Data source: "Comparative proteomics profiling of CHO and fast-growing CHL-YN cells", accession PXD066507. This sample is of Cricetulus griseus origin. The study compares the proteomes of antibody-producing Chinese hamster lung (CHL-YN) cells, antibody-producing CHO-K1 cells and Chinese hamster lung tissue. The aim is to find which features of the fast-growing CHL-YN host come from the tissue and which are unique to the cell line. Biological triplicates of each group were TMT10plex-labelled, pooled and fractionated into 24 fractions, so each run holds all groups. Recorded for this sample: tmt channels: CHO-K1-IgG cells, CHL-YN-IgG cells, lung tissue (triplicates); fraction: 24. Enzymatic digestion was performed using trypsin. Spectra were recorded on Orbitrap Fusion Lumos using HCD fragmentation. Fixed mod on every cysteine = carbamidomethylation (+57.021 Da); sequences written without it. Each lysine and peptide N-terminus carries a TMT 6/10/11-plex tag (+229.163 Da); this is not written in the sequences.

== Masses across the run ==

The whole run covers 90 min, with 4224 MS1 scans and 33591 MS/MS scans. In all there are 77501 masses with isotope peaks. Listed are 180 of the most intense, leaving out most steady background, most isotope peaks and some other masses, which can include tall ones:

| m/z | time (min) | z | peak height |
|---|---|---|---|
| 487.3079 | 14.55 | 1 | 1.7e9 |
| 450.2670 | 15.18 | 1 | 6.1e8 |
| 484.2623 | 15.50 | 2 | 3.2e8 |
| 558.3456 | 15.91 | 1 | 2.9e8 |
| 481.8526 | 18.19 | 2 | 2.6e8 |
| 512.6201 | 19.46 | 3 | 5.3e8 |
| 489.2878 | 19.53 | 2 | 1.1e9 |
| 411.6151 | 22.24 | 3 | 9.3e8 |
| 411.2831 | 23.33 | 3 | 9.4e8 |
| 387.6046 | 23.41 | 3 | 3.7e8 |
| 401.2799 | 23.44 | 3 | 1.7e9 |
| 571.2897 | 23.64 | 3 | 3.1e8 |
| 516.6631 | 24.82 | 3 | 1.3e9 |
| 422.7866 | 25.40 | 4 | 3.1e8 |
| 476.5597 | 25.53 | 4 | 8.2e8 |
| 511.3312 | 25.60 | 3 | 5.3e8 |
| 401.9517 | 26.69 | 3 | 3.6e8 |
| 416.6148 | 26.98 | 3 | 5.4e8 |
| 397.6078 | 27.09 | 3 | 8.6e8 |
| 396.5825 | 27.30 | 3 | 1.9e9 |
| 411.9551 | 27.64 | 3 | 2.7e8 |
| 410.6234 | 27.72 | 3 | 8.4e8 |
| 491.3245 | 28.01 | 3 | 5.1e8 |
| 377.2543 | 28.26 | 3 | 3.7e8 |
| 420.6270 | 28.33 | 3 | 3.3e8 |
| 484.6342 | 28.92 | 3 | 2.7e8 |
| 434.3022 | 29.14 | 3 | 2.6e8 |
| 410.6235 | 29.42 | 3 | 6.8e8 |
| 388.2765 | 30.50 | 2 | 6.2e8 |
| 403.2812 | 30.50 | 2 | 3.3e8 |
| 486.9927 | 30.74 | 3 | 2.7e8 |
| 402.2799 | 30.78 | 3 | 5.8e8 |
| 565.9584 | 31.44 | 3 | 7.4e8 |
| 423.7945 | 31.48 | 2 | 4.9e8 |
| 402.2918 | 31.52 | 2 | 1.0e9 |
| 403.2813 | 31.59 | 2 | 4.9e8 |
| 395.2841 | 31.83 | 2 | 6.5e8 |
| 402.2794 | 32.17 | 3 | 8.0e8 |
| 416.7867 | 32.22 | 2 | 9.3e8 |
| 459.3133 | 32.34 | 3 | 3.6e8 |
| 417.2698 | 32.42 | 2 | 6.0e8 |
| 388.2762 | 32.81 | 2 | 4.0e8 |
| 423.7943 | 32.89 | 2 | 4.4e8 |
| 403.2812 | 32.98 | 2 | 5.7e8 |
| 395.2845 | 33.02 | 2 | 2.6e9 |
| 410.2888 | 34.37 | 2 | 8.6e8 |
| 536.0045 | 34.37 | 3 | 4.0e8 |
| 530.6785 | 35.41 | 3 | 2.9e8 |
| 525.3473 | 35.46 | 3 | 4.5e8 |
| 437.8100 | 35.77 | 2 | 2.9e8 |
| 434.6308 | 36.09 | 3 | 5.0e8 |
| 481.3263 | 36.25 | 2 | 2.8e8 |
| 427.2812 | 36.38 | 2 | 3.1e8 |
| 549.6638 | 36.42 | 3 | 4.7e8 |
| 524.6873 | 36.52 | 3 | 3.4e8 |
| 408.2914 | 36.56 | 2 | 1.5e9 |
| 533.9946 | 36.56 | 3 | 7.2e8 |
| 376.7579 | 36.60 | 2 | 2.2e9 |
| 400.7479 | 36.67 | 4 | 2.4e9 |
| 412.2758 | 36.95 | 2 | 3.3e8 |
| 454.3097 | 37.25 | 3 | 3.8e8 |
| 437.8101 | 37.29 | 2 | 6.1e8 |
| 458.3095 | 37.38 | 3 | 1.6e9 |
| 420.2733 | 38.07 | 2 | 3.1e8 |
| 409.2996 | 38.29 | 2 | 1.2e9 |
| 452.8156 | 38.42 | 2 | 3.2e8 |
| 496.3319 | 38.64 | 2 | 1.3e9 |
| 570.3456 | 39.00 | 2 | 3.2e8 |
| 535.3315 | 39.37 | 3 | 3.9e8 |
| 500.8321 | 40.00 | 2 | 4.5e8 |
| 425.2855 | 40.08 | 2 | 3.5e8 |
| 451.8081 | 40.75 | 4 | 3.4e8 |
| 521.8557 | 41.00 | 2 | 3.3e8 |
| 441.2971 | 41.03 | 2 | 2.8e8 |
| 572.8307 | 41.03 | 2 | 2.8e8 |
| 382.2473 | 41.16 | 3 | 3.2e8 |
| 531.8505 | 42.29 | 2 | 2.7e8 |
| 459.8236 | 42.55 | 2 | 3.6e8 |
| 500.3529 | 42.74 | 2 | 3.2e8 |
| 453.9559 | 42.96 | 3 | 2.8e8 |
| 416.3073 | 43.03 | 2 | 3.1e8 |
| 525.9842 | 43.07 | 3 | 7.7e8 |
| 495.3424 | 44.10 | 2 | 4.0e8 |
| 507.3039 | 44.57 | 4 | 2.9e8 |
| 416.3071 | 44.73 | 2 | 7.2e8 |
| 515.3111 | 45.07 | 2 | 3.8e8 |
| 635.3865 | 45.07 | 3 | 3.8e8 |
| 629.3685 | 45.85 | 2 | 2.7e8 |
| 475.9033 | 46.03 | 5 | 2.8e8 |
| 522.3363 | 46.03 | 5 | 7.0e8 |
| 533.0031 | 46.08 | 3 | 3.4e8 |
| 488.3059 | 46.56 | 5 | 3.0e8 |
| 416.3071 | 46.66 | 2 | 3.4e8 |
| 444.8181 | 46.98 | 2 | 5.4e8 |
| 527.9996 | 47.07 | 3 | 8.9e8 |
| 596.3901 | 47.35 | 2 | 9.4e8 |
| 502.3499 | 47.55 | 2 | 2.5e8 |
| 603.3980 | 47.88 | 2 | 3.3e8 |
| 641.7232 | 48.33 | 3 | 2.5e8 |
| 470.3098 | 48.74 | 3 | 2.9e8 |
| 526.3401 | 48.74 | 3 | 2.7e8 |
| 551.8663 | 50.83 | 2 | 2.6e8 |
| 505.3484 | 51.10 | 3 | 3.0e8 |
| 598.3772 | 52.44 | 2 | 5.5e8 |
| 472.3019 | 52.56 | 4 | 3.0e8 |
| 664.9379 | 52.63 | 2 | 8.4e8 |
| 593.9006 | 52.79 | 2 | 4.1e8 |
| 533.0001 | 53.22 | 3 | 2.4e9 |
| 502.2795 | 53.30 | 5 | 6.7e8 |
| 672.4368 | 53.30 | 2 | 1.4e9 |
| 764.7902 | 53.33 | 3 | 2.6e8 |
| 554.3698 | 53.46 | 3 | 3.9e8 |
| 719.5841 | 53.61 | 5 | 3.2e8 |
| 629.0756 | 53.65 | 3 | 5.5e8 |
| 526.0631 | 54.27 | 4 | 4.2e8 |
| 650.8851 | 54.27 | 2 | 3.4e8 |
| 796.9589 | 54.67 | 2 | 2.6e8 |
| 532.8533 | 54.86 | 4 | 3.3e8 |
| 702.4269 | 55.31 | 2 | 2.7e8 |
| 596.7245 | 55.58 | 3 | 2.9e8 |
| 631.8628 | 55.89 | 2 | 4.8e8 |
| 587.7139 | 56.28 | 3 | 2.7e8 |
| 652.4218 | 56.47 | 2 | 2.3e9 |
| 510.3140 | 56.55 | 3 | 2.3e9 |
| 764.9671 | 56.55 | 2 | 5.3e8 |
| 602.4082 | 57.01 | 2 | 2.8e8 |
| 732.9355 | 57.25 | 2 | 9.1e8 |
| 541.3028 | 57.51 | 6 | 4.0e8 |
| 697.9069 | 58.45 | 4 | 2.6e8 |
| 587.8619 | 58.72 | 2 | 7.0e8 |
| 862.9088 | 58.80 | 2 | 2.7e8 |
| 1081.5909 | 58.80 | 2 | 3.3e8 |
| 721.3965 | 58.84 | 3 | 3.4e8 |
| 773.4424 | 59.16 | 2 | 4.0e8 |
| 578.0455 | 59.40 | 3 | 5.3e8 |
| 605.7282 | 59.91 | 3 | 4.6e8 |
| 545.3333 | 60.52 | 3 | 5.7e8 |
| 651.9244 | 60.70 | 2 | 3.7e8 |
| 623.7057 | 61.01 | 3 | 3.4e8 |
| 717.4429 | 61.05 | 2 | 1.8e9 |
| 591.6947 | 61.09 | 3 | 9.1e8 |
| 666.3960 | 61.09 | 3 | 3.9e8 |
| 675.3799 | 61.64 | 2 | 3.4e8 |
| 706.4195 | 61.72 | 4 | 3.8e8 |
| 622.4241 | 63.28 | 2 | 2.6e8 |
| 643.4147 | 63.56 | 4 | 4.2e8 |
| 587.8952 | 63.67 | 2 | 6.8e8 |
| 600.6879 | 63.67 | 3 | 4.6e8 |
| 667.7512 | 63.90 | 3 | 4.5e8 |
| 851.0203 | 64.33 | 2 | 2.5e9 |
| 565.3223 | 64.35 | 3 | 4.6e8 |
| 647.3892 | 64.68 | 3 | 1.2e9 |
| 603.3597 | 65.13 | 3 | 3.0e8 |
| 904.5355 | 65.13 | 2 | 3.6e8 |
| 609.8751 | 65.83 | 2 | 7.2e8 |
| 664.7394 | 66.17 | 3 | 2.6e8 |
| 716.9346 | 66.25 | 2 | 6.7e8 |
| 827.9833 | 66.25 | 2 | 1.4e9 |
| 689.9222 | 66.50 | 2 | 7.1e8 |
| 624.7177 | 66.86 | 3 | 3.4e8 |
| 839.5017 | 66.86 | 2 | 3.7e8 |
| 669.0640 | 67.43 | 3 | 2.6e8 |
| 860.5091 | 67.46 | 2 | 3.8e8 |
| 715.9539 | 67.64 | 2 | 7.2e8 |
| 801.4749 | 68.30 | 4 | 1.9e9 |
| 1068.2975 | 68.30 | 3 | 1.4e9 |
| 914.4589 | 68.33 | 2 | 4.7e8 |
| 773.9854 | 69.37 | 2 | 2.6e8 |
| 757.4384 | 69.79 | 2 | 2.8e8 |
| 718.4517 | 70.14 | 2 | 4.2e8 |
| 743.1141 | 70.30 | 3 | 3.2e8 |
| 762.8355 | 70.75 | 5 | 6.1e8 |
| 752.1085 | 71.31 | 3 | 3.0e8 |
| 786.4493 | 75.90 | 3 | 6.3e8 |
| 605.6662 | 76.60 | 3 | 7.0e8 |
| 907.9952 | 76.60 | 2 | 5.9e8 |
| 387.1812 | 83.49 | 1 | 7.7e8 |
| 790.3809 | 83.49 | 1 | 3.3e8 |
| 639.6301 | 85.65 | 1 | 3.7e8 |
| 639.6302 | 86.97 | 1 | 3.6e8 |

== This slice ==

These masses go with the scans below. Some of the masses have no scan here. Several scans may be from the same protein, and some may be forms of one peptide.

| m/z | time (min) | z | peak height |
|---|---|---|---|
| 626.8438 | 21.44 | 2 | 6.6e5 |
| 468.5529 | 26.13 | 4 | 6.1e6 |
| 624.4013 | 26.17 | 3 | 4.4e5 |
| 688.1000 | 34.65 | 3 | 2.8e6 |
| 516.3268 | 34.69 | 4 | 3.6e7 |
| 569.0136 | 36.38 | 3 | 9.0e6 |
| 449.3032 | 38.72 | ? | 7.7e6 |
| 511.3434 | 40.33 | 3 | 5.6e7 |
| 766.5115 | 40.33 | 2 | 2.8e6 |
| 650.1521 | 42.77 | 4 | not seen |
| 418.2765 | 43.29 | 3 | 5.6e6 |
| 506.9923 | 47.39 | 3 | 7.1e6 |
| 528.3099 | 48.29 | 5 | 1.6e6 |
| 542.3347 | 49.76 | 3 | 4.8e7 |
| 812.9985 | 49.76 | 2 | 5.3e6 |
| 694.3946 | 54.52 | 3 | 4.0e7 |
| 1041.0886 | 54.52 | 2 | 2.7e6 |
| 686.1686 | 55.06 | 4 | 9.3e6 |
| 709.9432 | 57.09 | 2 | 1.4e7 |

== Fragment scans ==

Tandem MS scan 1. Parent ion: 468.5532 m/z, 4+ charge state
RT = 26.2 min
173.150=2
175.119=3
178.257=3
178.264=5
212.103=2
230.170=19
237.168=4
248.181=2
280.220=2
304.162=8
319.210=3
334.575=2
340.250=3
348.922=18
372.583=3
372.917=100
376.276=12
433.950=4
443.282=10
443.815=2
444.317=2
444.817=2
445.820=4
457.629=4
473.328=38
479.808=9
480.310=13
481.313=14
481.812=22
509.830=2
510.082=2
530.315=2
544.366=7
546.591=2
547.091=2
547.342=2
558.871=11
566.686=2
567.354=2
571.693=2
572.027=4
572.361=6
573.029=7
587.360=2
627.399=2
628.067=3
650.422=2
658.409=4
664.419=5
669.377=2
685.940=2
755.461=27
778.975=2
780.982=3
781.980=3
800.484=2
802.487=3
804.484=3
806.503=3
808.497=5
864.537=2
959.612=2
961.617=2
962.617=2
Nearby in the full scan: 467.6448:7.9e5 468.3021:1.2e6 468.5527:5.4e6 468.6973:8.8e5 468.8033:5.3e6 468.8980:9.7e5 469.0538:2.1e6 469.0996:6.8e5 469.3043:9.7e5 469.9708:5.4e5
Fragment matches: 376.276 = y1 +K; 473.328 = y2 +P; 237.168 = y2++; 544.366 = y3 +A; 658.409 = y4 +N; 755.461 = y5 +P; 334.575 = b3+++ +KGK; 558.871 = b4++ +D; 372.917 = b4+++; 664.419 = b6++ +PN; 443.282 = b6+++; 212.103 = int PN; 530.315 = int GKD; 230.170 = whole tag
ID: KGKDPNAPK
Estimated confidence: firm, 99%
Source protein: FACT complex subunit SSRP1 (Ssrp1, G3HRJ1)

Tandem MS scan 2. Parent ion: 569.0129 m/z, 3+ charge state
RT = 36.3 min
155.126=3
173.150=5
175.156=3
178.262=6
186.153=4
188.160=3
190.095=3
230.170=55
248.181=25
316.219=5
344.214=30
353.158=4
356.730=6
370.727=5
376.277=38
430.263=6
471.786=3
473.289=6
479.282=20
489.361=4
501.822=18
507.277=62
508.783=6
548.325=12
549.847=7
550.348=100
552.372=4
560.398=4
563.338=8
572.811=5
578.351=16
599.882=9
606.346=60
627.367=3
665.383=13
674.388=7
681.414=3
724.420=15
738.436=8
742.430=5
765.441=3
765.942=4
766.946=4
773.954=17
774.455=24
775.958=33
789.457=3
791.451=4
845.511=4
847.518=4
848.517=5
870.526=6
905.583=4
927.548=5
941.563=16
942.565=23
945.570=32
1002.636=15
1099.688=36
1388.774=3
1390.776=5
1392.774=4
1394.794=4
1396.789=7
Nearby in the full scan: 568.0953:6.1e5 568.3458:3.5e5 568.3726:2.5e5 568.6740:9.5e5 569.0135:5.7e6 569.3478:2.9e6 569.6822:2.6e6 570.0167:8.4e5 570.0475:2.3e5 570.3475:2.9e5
Fragment matches: 376.277 = y1 +K; 548.325 = y3 +GD; 905.583 = y4 +K; 1002.636 = y5 +P; 501.822 = y5++; 1099.688 = y6 +P; 550.348 = y6++; 599.882 = y7++ +V; 681.414 = y8++ +Y; 344.214 = b1 +N; 507.277 = b2 +Y; 606.346 = b3 +V; 665.383 = b8++; 473.289 = y2-H2O; 316.219 = a1; 479.282 = a2; 578.351 = a3; 563.338 = parent-NH3+++; 552.372 = int PPK; 627.367 = int PKGD; 724.420 = int PPKGD; 230.170 = whole tag
ID: NYVPPKGDK
Estimated confidence: firm, 99%
Source protein: High mobility group protein B2 (Hmgb2, A0A8C2QD03)

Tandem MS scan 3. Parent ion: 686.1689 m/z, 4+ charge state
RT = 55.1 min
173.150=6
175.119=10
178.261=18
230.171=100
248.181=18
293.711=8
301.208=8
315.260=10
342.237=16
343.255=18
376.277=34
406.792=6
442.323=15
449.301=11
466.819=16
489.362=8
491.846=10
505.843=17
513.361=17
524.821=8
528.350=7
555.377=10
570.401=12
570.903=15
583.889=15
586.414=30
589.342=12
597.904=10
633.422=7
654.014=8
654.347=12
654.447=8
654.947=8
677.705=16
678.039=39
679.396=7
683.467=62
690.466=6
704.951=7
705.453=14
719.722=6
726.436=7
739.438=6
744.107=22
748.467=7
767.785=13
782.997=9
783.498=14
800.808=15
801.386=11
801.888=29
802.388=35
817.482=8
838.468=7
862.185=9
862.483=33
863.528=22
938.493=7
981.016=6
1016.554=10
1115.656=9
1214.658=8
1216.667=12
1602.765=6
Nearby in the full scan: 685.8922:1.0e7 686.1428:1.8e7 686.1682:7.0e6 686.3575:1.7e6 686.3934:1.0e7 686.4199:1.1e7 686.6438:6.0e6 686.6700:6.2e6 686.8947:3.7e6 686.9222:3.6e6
Fragment matches: 175.119 = y1 +R; 524.821 = y8++; 589.342 = y9++ +E; 343.255 = b1 +I; 442.323 = b2 +V; 513.361 = b3 +A; 597.904 = b8++; 654.447 = b9++ +L; 782.997 = b12++ +AAD; 315.260 = a1; 230.171 = whole tag; 654.947 = b9++ isotope; 783.498 = b12++ isotope
ID: IVAPGKGILAADESTGSIAKR
Estimated confidence: good, 90%
Source protein: Fructose-bisphosphate aldolase (Aldoa, A0A061IB69)

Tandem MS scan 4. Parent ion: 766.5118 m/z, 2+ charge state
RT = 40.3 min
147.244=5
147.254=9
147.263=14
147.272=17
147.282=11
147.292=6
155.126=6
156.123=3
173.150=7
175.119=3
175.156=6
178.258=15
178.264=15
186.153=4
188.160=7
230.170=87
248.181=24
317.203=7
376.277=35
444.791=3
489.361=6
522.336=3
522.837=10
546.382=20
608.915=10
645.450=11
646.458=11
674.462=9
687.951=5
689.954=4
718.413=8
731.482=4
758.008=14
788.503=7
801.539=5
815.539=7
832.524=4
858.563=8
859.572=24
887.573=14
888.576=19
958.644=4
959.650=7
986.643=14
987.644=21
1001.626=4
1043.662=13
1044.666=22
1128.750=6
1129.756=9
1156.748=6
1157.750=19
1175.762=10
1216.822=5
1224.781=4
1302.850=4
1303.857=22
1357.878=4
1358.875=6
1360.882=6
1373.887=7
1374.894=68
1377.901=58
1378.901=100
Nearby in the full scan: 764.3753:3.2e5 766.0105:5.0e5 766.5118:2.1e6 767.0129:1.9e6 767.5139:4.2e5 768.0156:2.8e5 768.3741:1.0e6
Fragment matches: 376.277 = y1 +K; 489.361 = y2 +I; 546.382 = y3 +G; 645.450 = y4 +V; 801.539 = y6 +GV; 858.563 = y7 +G; 317.203 = b1 +S; 674.462 = b2 +K; 731.482 = b3 +G; 788.503 = b4 +G; 887.573 = b5 +V; 986.643 = b6 +V; 1043.662 = b7 +G; 522.336 = b7++; 1156.748 = b8 +I; 859.572 = a5; 958.644 = a6; 1128.750 = a8; 230.170 = whole tag
ID: SKGGVVGIK
Estimated confidence: firm, 99%
Source protein: Fructose-bisphosphate aldolase (Aldoa, A0A061IB69)

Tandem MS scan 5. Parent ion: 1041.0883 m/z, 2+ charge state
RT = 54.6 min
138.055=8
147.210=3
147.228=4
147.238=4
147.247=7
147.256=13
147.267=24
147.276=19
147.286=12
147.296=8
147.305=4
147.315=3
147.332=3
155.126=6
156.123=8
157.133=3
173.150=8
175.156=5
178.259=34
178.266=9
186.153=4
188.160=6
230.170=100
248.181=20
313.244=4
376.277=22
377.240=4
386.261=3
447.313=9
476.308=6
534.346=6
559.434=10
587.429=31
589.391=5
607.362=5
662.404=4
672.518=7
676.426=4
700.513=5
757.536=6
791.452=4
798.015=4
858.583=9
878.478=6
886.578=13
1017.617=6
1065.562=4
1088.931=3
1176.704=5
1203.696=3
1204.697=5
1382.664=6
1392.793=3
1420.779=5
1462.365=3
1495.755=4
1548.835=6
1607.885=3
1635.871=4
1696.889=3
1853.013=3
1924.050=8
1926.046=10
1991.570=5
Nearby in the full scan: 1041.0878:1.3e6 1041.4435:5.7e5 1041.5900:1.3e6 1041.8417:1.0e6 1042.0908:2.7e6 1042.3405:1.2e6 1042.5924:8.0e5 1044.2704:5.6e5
Fragment matches: 376.277 = y1 +K; 447.313 = y2 +A; 534.346 = y3 +S; 662.404 = y4 +Q; 791.452 = y5 +E; 878.478 = y6 +S; 587.429 = b1 +K; 700.513 = b2 +L; 757.536 = b3 +G; 886.578 = b4 +E; 1017.617 = b5 +M; 1203.696 = b6 +W; 559.434 = a1; 672.518 = a2; 858.583 = a4; 230.170 = whole tag
ID: KLGEMWSEQSAK
Estimated confidence: firm, 99%
Source protein: High mobility group protein B2 (Hmgb2, A0A8C2QD03)

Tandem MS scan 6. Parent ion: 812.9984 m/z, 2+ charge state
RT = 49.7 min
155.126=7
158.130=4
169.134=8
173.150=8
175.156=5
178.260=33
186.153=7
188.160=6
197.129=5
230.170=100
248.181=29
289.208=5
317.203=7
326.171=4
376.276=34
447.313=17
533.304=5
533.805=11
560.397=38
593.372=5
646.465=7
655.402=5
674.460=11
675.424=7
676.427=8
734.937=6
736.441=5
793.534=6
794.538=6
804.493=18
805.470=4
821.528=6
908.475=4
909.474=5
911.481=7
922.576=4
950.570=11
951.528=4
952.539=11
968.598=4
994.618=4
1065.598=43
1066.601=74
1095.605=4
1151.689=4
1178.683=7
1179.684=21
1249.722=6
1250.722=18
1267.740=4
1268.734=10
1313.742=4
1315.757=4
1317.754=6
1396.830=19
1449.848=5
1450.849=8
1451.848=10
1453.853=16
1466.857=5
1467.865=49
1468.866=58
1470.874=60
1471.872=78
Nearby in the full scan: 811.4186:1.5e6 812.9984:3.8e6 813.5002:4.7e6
Fragment matches: 376.276 = y1 +K; 447.313 = y2 +A; 560.397 = y3 +L; 675.424 = y4 +D; 951.528 = y6 +FE; 317.203 = b1 +S; 674.460 = b2 +K; 821.528 = b3 +F; 950.570 = b4 +E; 1065.598 = b5 +D; 533.304 = b5++; 1178.683 = b6 +L; 1249.722 = b7 +A; 289.208 = a1; 646.465 = a2; 793.534 = a3; 922.576 = a4; 230.170 = whole tag
ID: SKFEDLAK
Estimated confidence: firm, 99%
Source protein: High mobility group protein B2 (Hmgb2, A0A8C2QD03)

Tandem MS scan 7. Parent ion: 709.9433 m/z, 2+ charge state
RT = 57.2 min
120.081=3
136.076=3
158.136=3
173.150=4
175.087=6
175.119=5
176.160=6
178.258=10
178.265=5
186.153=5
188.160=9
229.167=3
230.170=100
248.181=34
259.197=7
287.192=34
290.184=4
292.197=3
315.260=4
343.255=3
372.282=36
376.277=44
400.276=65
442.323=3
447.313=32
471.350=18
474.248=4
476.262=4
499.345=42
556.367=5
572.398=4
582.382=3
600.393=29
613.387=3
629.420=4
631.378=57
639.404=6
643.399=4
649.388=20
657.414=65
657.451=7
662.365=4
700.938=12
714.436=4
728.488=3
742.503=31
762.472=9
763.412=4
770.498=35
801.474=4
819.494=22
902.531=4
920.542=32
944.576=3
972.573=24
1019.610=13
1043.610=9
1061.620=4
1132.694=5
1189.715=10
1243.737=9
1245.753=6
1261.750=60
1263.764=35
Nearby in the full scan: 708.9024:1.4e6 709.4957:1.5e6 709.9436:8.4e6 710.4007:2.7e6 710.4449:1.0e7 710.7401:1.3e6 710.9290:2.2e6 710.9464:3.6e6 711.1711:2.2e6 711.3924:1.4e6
Fragment matches: 376.277 = y1 +K; 649.388 = y3 +WS; 762.472 = y4 +L; 819.494 = y5 +G; 1019.610 = y7 +LS; 400.276 = b2 +AV; 600.393 = b4 +LS; 657.414 = b5 +G; 770.498 = b6 +L; 1043.610 = b8 +WS; 631.378 = y3-H2O; 582.382 = b4-H2O; 639.404 = b5-H2O; 372.282 = a2; 572.398 = a4; 629.420 = a5; 742.503 = a6; 700.938 = parent-H2O++; 230.170 = whole tag
ID: AVLSGLWSK
Estimated confidence: fair, 70%
Source protein: Protein phosphatase 1 regulatory subunit 1B (I79_005720, G3H5X5), if the peptide is right

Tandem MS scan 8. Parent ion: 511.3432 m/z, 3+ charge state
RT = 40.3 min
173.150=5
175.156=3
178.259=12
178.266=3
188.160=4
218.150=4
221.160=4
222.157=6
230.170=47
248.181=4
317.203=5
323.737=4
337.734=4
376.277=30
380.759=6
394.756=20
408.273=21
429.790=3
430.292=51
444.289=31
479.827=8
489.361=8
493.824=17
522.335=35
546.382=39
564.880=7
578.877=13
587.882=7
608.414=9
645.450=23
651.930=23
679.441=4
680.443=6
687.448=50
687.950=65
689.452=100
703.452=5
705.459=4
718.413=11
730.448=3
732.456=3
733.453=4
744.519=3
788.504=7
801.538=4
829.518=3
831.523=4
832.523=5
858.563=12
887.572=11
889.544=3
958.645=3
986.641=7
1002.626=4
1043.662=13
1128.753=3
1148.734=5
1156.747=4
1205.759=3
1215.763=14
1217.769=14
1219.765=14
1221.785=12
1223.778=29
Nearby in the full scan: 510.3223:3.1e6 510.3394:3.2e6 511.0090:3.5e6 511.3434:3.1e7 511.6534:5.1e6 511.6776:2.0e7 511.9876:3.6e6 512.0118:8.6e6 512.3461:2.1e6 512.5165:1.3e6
The same neutral mass as scan 4, in a different charge state and at about the same time. Shared peaks include that scan's b7++, b8, y1, y2, y3, y4, y6 and y7.
Fragment matches: 376.277 = y1 +K; 489.361 = y2 +I; 546.382 = y3 +G; 645.450 = y4 +V; 744.519 = y5 +V; 801.538 = y6 +G; 858.563 = y7 +G; 608.414 = y8++ +K; 317.203 = b1 +S; 337.734 = b2++ +K; 788.504 = b4 +GG; 394.756 = b4++; 887.572 = b5 +V; 444.289 = b5++; 986.641 = b6 +V; 493.824 = b6++; 1043.662 = b7 +G; 522.335 = b7++; 1156.747 = b8 +I; 578.877 = b8++; 958.645 = a6; 1128.753 = a8; 230.170 = whole tag
ID: SKGGVVGIK
Estimated confidence: firm, 99%
Source protein: Fructose-bisphosphate aldolase (Aldoa, A0A061IB69)

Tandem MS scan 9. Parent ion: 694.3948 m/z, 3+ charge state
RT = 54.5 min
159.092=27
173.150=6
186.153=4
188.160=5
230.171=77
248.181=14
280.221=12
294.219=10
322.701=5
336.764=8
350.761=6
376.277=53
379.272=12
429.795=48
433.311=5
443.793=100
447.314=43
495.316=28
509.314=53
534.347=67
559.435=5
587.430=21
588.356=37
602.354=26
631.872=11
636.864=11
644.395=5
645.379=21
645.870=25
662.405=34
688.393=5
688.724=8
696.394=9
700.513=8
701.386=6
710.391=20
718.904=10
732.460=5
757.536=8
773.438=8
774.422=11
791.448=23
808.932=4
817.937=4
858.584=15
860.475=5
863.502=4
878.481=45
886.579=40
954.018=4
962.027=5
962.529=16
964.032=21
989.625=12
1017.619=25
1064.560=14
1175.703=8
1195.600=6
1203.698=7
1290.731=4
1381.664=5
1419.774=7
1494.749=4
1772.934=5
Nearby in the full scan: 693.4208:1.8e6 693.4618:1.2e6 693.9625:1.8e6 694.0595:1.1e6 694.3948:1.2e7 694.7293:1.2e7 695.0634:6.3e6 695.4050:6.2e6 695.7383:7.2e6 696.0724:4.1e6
The same neutral mass as scan 5, at another charge and at about the same time. Shared peaks include scan 5's b5, b6, y1, y2, y3, y4, y5 and y6.
Fragment matches: 376.277 = y1 +K; 447.314 = y2 +A; 534.347 = y3 +S; 662.405 = y4 +Q; 791.448 = y5 +E; 878.481 = y6 +S; 1064.560 = y7 +W; 1195.600 = y8 +M; 1381.664 = y10 +GE; 1494.749 = y11 +L; 587.430 = b1 +K; 294.219 = b1++; 700.513 = b2 +L; 350.761 = b2++; 757.536 = b3 +G; 379.272 = b3++; 886.579 = b4 +E; 443.793 = b4++; 1017.619 = b5 +M; 509.314 = b5++; 1203.698 = b6 +W; 602.354 = b6++; 1290.731 = b7 +S; 645.870 = b7++; 1419.774 = b8 +E; 710.391 = b8++; 774.422 = b9++ +Q; 817.937 = b10++ +S; 644.395 = y4-H2O; 645.379 = y4-NH3; 322.701 = y4-H2O++; 773.438 = y5-H2O; 860.475 = y6-H2O; 636.864 = b7-H2O++; 701.386 = b8-H2O++; 808.932 = b10-H2O++; 559.435 = a1; 858.584 = a4; 989.625 = a5; 1175.703 = a6; 688.393 = parent-H2O+++; 688.724 = parent-NH3+++; 159.092 = imm(W); 230.171 = whole tag
ID: KLGEMWSEQSAK
Estimated confidence: firm, 99%
Source protein: High mobility group protein B2 (Hmgb2, A0A8C2QD03)

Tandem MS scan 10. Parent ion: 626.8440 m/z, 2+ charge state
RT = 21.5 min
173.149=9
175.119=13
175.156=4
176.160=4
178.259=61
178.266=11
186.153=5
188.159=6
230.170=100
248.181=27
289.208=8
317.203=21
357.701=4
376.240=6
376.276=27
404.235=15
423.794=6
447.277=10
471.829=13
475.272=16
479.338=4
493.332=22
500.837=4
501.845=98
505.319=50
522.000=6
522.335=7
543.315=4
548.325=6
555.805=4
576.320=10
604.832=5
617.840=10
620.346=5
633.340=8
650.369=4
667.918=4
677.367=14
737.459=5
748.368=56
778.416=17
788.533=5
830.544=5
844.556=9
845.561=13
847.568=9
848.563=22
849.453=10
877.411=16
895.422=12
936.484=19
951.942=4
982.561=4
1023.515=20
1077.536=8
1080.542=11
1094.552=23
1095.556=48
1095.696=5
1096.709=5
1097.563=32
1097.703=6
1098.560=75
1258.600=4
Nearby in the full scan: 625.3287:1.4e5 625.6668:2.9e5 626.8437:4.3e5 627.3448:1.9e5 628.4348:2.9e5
Fragment matches: 376.276 = y1 +K; 505.319 = y2 +E; 620.346 = y3 +D; 677.367 = y4 +G; 778.416 = y5 +T; 849.453 = y6 +A; 936.484 = y7 +S; 317.203 = b1 +S; 404.235 = b2 +S; 475.272 = b3 +A; 576.320 = b4 +T; 633.340 = b5 +G; 748.368 = b6 +D; 877.411 = b7 +E; 289.208 = a1; 376.240 = a2; 447.277 = a3; 548.325 = a4; 617.840 = parent-H2O++; 230.170 = whole tag
ID: SSATGDEK
Estimated confidence: firm, 99%
Source protein: GATOR1 complex protein DEPDC5 (Depdc5, A0A9J7EU59)

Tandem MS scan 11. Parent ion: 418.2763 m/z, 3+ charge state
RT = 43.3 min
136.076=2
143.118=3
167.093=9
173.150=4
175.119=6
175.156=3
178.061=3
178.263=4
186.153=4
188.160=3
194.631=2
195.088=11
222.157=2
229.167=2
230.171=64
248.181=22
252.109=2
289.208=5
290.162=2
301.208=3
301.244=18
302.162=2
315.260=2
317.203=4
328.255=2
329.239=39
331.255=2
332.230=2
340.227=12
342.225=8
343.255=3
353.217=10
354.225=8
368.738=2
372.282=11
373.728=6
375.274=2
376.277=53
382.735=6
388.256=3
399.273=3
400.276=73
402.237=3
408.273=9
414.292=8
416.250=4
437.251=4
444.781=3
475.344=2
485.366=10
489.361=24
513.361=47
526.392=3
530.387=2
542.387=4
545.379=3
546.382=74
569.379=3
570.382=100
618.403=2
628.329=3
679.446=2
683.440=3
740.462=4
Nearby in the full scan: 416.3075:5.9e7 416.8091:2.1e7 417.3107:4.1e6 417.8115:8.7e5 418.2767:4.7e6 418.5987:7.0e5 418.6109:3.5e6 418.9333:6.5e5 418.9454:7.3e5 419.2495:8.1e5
Fragment matches: 376.277 = y1 +K; 489.361 = y2 +L; 546.382 = y3 +G; 683.440 = y4 +H; 342.225 = y4++; 740.462 = y5 +G; 329.239 = b1 +V; 400.276 = b2 +A; 513.361 = b3 +L; 570.382 = b4 +G; 354.225 = b5++ +H; 382.735 = b6++ +G; 373.728 = b6-H2O++; 301.244 = a1; 372.282 = a2; 485.366 = a3; 542.387 = a4; 167.093 = int GH-CO; 195.088 = int GH; 252.109 = int GHG; 230.171 = whole tag
ID: VALGHGLK
Estimated confidence: firm, 99%
Source protein: FACT complex subunit SSRP1 (Ssrp1, G3HRJ1)

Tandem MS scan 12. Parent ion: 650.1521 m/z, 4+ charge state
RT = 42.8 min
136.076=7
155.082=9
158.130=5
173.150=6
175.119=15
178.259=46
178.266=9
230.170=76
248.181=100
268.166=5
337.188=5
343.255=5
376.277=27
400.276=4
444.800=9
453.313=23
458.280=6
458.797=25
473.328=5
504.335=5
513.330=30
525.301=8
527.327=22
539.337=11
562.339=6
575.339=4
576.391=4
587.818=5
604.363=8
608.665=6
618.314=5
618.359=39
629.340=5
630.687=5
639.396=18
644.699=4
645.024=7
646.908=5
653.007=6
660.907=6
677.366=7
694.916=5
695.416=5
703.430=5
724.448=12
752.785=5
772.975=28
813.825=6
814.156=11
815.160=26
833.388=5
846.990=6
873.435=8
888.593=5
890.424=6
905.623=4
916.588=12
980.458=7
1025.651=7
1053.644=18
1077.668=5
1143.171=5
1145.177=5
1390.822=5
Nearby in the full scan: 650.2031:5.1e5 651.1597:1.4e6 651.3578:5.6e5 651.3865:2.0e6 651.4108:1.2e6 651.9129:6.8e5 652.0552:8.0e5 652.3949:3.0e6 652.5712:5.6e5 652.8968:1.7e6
Fragment matches: 376.277 = y1 +K; 905.623 = y4 +TAK; 453.313 = y4++; 1077.668 = y6 +GD; 539.337 = y6++; 639.396 = y8++ +SI; 724.448 = y10++ +GL; 772.975 = y11++ +P; 343.255 = b1 +I; 916.588 = b4 +KSE; 458.797 = b4++; 1053.644 = b5 +H; 527.327 = b5++; 604.363 = b7++ +PG; 660.907 = b8++ +L; 846.990 = b12++; 888.593 = y4-NH3; 444.800 = y4-NH3++; 1390.822 = b9-NH3; 695.416 = b9-H2O++; 1025.651 = a5; 268.166 = int PGL; 525.301 = int PGLSIG; 230.170 = whole tag
ID: IKSEHPGLSIGDTAKK
Estimated confidence: firm, 99%
Source protein: High mobility group protein B2 (Hmgb2, A0A8C2QD03)

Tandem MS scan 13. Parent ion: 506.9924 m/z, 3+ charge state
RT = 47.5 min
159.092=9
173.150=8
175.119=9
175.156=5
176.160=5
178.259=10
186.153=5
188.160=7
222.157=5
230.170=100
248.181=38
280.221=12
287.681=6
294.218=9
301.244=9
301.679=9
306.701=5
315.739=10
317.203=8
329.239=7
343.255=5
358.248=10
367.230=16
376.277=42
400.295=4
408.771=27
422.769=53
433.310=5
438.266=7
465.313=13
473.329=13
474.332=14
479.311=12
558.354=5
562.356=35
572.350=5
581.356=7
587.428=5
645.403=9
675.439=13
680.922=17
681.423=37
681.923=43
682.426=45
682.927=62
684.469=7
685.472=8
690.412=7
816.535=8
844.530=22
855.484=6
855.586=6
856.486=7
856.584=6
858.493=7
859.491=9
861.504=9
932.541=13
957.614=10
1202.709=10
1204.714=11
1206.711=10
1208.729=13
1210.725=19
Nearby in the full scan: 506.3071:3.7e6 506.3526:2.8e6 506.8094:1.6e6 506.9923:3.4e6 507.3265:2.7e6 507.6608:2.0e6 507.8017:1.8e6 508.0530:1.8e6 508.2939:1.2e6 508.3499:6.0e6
Fragment matches: 376.277 = y1 +K; 562.356 = y2 +W; 675.439 = y3 +I; 861.504 = y5 +GE; 932.541 = y6 +A; 587.428 = b1 +K; 294.218 = b1++; 358.248 = b3++ +AG; 844.530 = b4 +E; 422.769 = b4++; 957.614 = b5 +I; 479.311 = b5++; 572.350 = b6++ +W; 816.535 = a4; 159.092 = imm(W); 230.170 = whole tag
ID: KAGEIWK
Estimated confidence: firm, 99%
Source protein: FACT complex subunit SSRP1 (Ssrp1, G3HRJ1)

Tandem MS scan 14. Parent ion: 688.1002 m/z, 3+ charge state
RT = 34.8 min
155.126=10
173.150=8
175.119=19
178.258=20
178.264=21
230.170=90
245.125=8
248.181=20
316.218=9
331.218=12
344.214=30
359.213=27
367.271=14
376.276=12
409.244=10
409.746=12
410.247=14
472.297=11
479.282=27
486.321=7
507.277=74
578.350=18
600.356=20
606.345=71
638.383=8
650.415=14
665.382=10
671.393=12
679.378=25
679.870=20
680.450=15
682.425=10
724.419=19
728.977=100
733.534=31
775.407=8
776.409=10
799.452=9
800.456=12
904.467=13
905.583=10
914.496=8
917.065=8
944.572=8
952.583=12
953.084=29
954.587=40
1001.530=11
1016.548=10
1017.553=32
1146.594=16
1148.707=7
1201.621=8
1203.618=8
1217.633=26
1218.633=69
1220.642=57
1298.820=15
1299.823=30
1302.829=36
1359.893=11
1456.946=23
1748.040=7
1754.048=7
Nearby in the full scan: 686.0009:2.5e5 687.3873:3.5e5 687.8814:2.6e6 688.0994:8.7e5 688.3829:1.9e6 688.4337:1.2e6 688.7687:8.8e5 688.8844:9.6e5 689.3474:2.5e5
Against scan 2, the neutral mass is about 357.26 Da heavier. Shared peaks include that scan's b1, b2, b3, b8++ and y1. Shifted by that mass, divided by the ion's charge: that scan's y3 to 905.583 (y4 here), y5 to 1359.893 (y6 here), y5++ to 680.450 (y6++ here), y6 to 1456.946 (y7 here), y6++ to 728.977 (y7++ here).
Fragment matches: 376.276 = y1 +K; 733.534 = y2 +K; 367.271 = y2++; 905.583 = y4 +GD; 1359.893 = y6 +PK; 680.450 = y6++; 1456.946 = y7 +P; 728.977 = y7++; 486.321 = y7+++; 344.214 = b1 +N; 507.277 = b2 +Y; 606.345 = b3 +V; 800.456 = b5 +PP; 665.382 = b8++ +KGD; 316.218 = a1; 479.282 = a2; 578.350 = a3; 682.425 = parent-NH3+++; 724.419 = int PPKGD; 230.170 = whole tag
ID: NYVPPKGDKK
Estimated confidence: firm, 99%
Source protein: High mobility group protein B2 (Hmgb2, A0A8C2QD03)
Probable co-eluting peptide: ELQAQNSLSR (2+), giving 175.119 = y1; 472.297 = b2; 600.356 = b3; 671.393 = b4; 775.407 = y7; 799.452 = b5; 1016.548 = y9

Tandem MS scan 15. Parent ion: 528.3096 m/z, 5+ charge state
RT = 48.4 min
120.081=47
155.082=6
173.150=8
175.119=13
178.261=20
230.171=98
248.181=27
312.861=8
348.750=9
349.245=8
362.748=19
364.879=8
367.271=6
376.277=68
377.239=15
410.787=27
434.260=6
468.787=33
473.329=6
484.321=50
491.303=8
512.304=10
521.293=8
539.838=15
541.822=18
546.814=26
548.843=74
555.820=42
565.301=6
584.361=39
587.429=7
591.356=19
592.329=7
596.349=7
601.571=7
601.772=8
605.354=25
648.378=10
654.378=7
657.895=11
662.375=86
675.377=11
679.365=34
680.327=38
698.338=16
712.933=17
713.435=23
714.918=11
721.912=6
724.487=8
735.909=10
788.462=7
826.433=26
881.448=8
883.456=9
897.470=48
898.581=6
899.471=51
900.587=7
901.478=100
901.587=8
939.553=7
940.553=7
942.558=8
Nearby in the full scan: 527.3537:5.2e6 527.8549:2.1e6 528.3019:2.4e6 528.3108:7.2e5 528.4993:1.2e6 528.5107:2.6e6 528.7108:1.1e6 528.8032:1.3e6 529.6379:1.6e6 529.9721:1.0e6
Fragment matches: 376.277 = y1 +K; 367.271 = y2++ +K; 410.787 = y3++ +S; 484.321 = y4++ +F; 548.843 = y5++ +E; 584.361 = y6++ +A; 657.895 = y7++ +F; 714.918 = y8++ +N; 587.429 = b1 +K; 724.487 = b2 +H; 362.748 = b2++; 468.787 = b4++ +PD; 312.861 = b4+++; 512.304 = b5++ +S; 555.820 = b6++ +S; 605.354 = b7++ +V; 662.375 = b8++ +N; 735.909 = b9++ +F; 539.838 = y5-H2O++; 546.814 = b6-H2O++; 596.349 = b7-H2O++; 120.081 = imm(F); 230.171 = whole tag
ID: KHPDSSVNFAEFSKK
Estimated confidence: firm, 99%
Source protein: High mobility group protein B2 (Hmgb2, A0A8C2QD03)

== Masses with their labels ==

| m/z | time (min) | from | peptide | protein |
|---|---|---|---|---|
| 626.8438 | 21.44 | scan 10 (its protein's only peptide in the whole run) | SSATGDEK | Depdc5 (rests on one peptide) |
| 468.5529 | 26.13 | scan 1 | KGKDPNAPK | Ssrp1 |
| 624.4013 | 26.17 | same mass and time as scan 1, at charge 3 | KGKDPNAPK | Ssrp1 |
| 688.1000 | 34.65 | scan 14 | NYVPPKGDKK | Hmgb2 |
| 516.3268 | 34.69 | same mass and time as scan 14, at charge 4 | NYVPPKGDKK | Hmgb2 |
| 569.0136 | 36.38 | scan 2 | NYVPPKGDK | Hmgb2 |
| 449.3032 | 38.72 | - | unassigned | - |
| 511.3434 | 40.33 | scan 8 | SKGGVVGIK | Aldoa |
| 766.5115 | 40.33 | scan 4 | SKGGVVGIK | Aldoa |
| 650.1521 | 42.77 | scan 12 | IKSEHPGLSIGDTAKK | Hmgb2 |
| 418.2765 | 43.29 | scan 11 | VALGHGLK | Ssrp1 |
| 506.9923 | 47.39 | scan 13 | KAGEIWK | Ssrp1 |
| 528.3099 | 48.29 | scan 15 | KHPDSSVNFAEFSKK | Hmgb2 |
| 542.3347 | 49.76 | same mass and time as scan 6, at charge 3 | SKFEDLAK | Hmgb2 |
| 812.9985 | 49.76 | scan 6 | SKFEDLAK | Hmgb2 |
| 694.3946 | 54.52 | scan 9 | KLGEMWSEQSAK | Hmgb2 |
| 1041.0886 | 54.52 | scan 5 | KLGEMWSEQSAK | Hmgb2 |
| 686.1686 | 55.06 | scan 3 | IVAPGKGILAADESTGSIAKR | Aldoa |
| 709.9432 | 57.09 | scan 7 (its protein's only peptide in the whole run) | AVLSGLWSK (uncertain) | Protein phosphatase 1 regulatory subunit 1B (G3H5X5), if the peptide is right (rests on one peptide) |

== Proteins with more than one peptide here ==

- Scans 1, 11 and 13: 3 peptides of FACT complex subunit SSRP1 (Ssrp1, G3HRJ1). These scans cover residues 56-63, 540-548 and 580-586 of its 709 residues.
- Scans 2, 5, 6, 9, 12, 14 and 15: 6 peptides of High mobility group protein B2 (Hmgb2, A0A8C2QD03). These scans cover residues 30-44, 58-65, 77-86 and 113-139 of its 210 residues.
- Scans 3, 4 and 8: 2 peptides of Fructose-bisphosphate aldolase (Aldoa, A0A061IB69). These scans cover residues 77-97 and 154-162 of its 418 residues.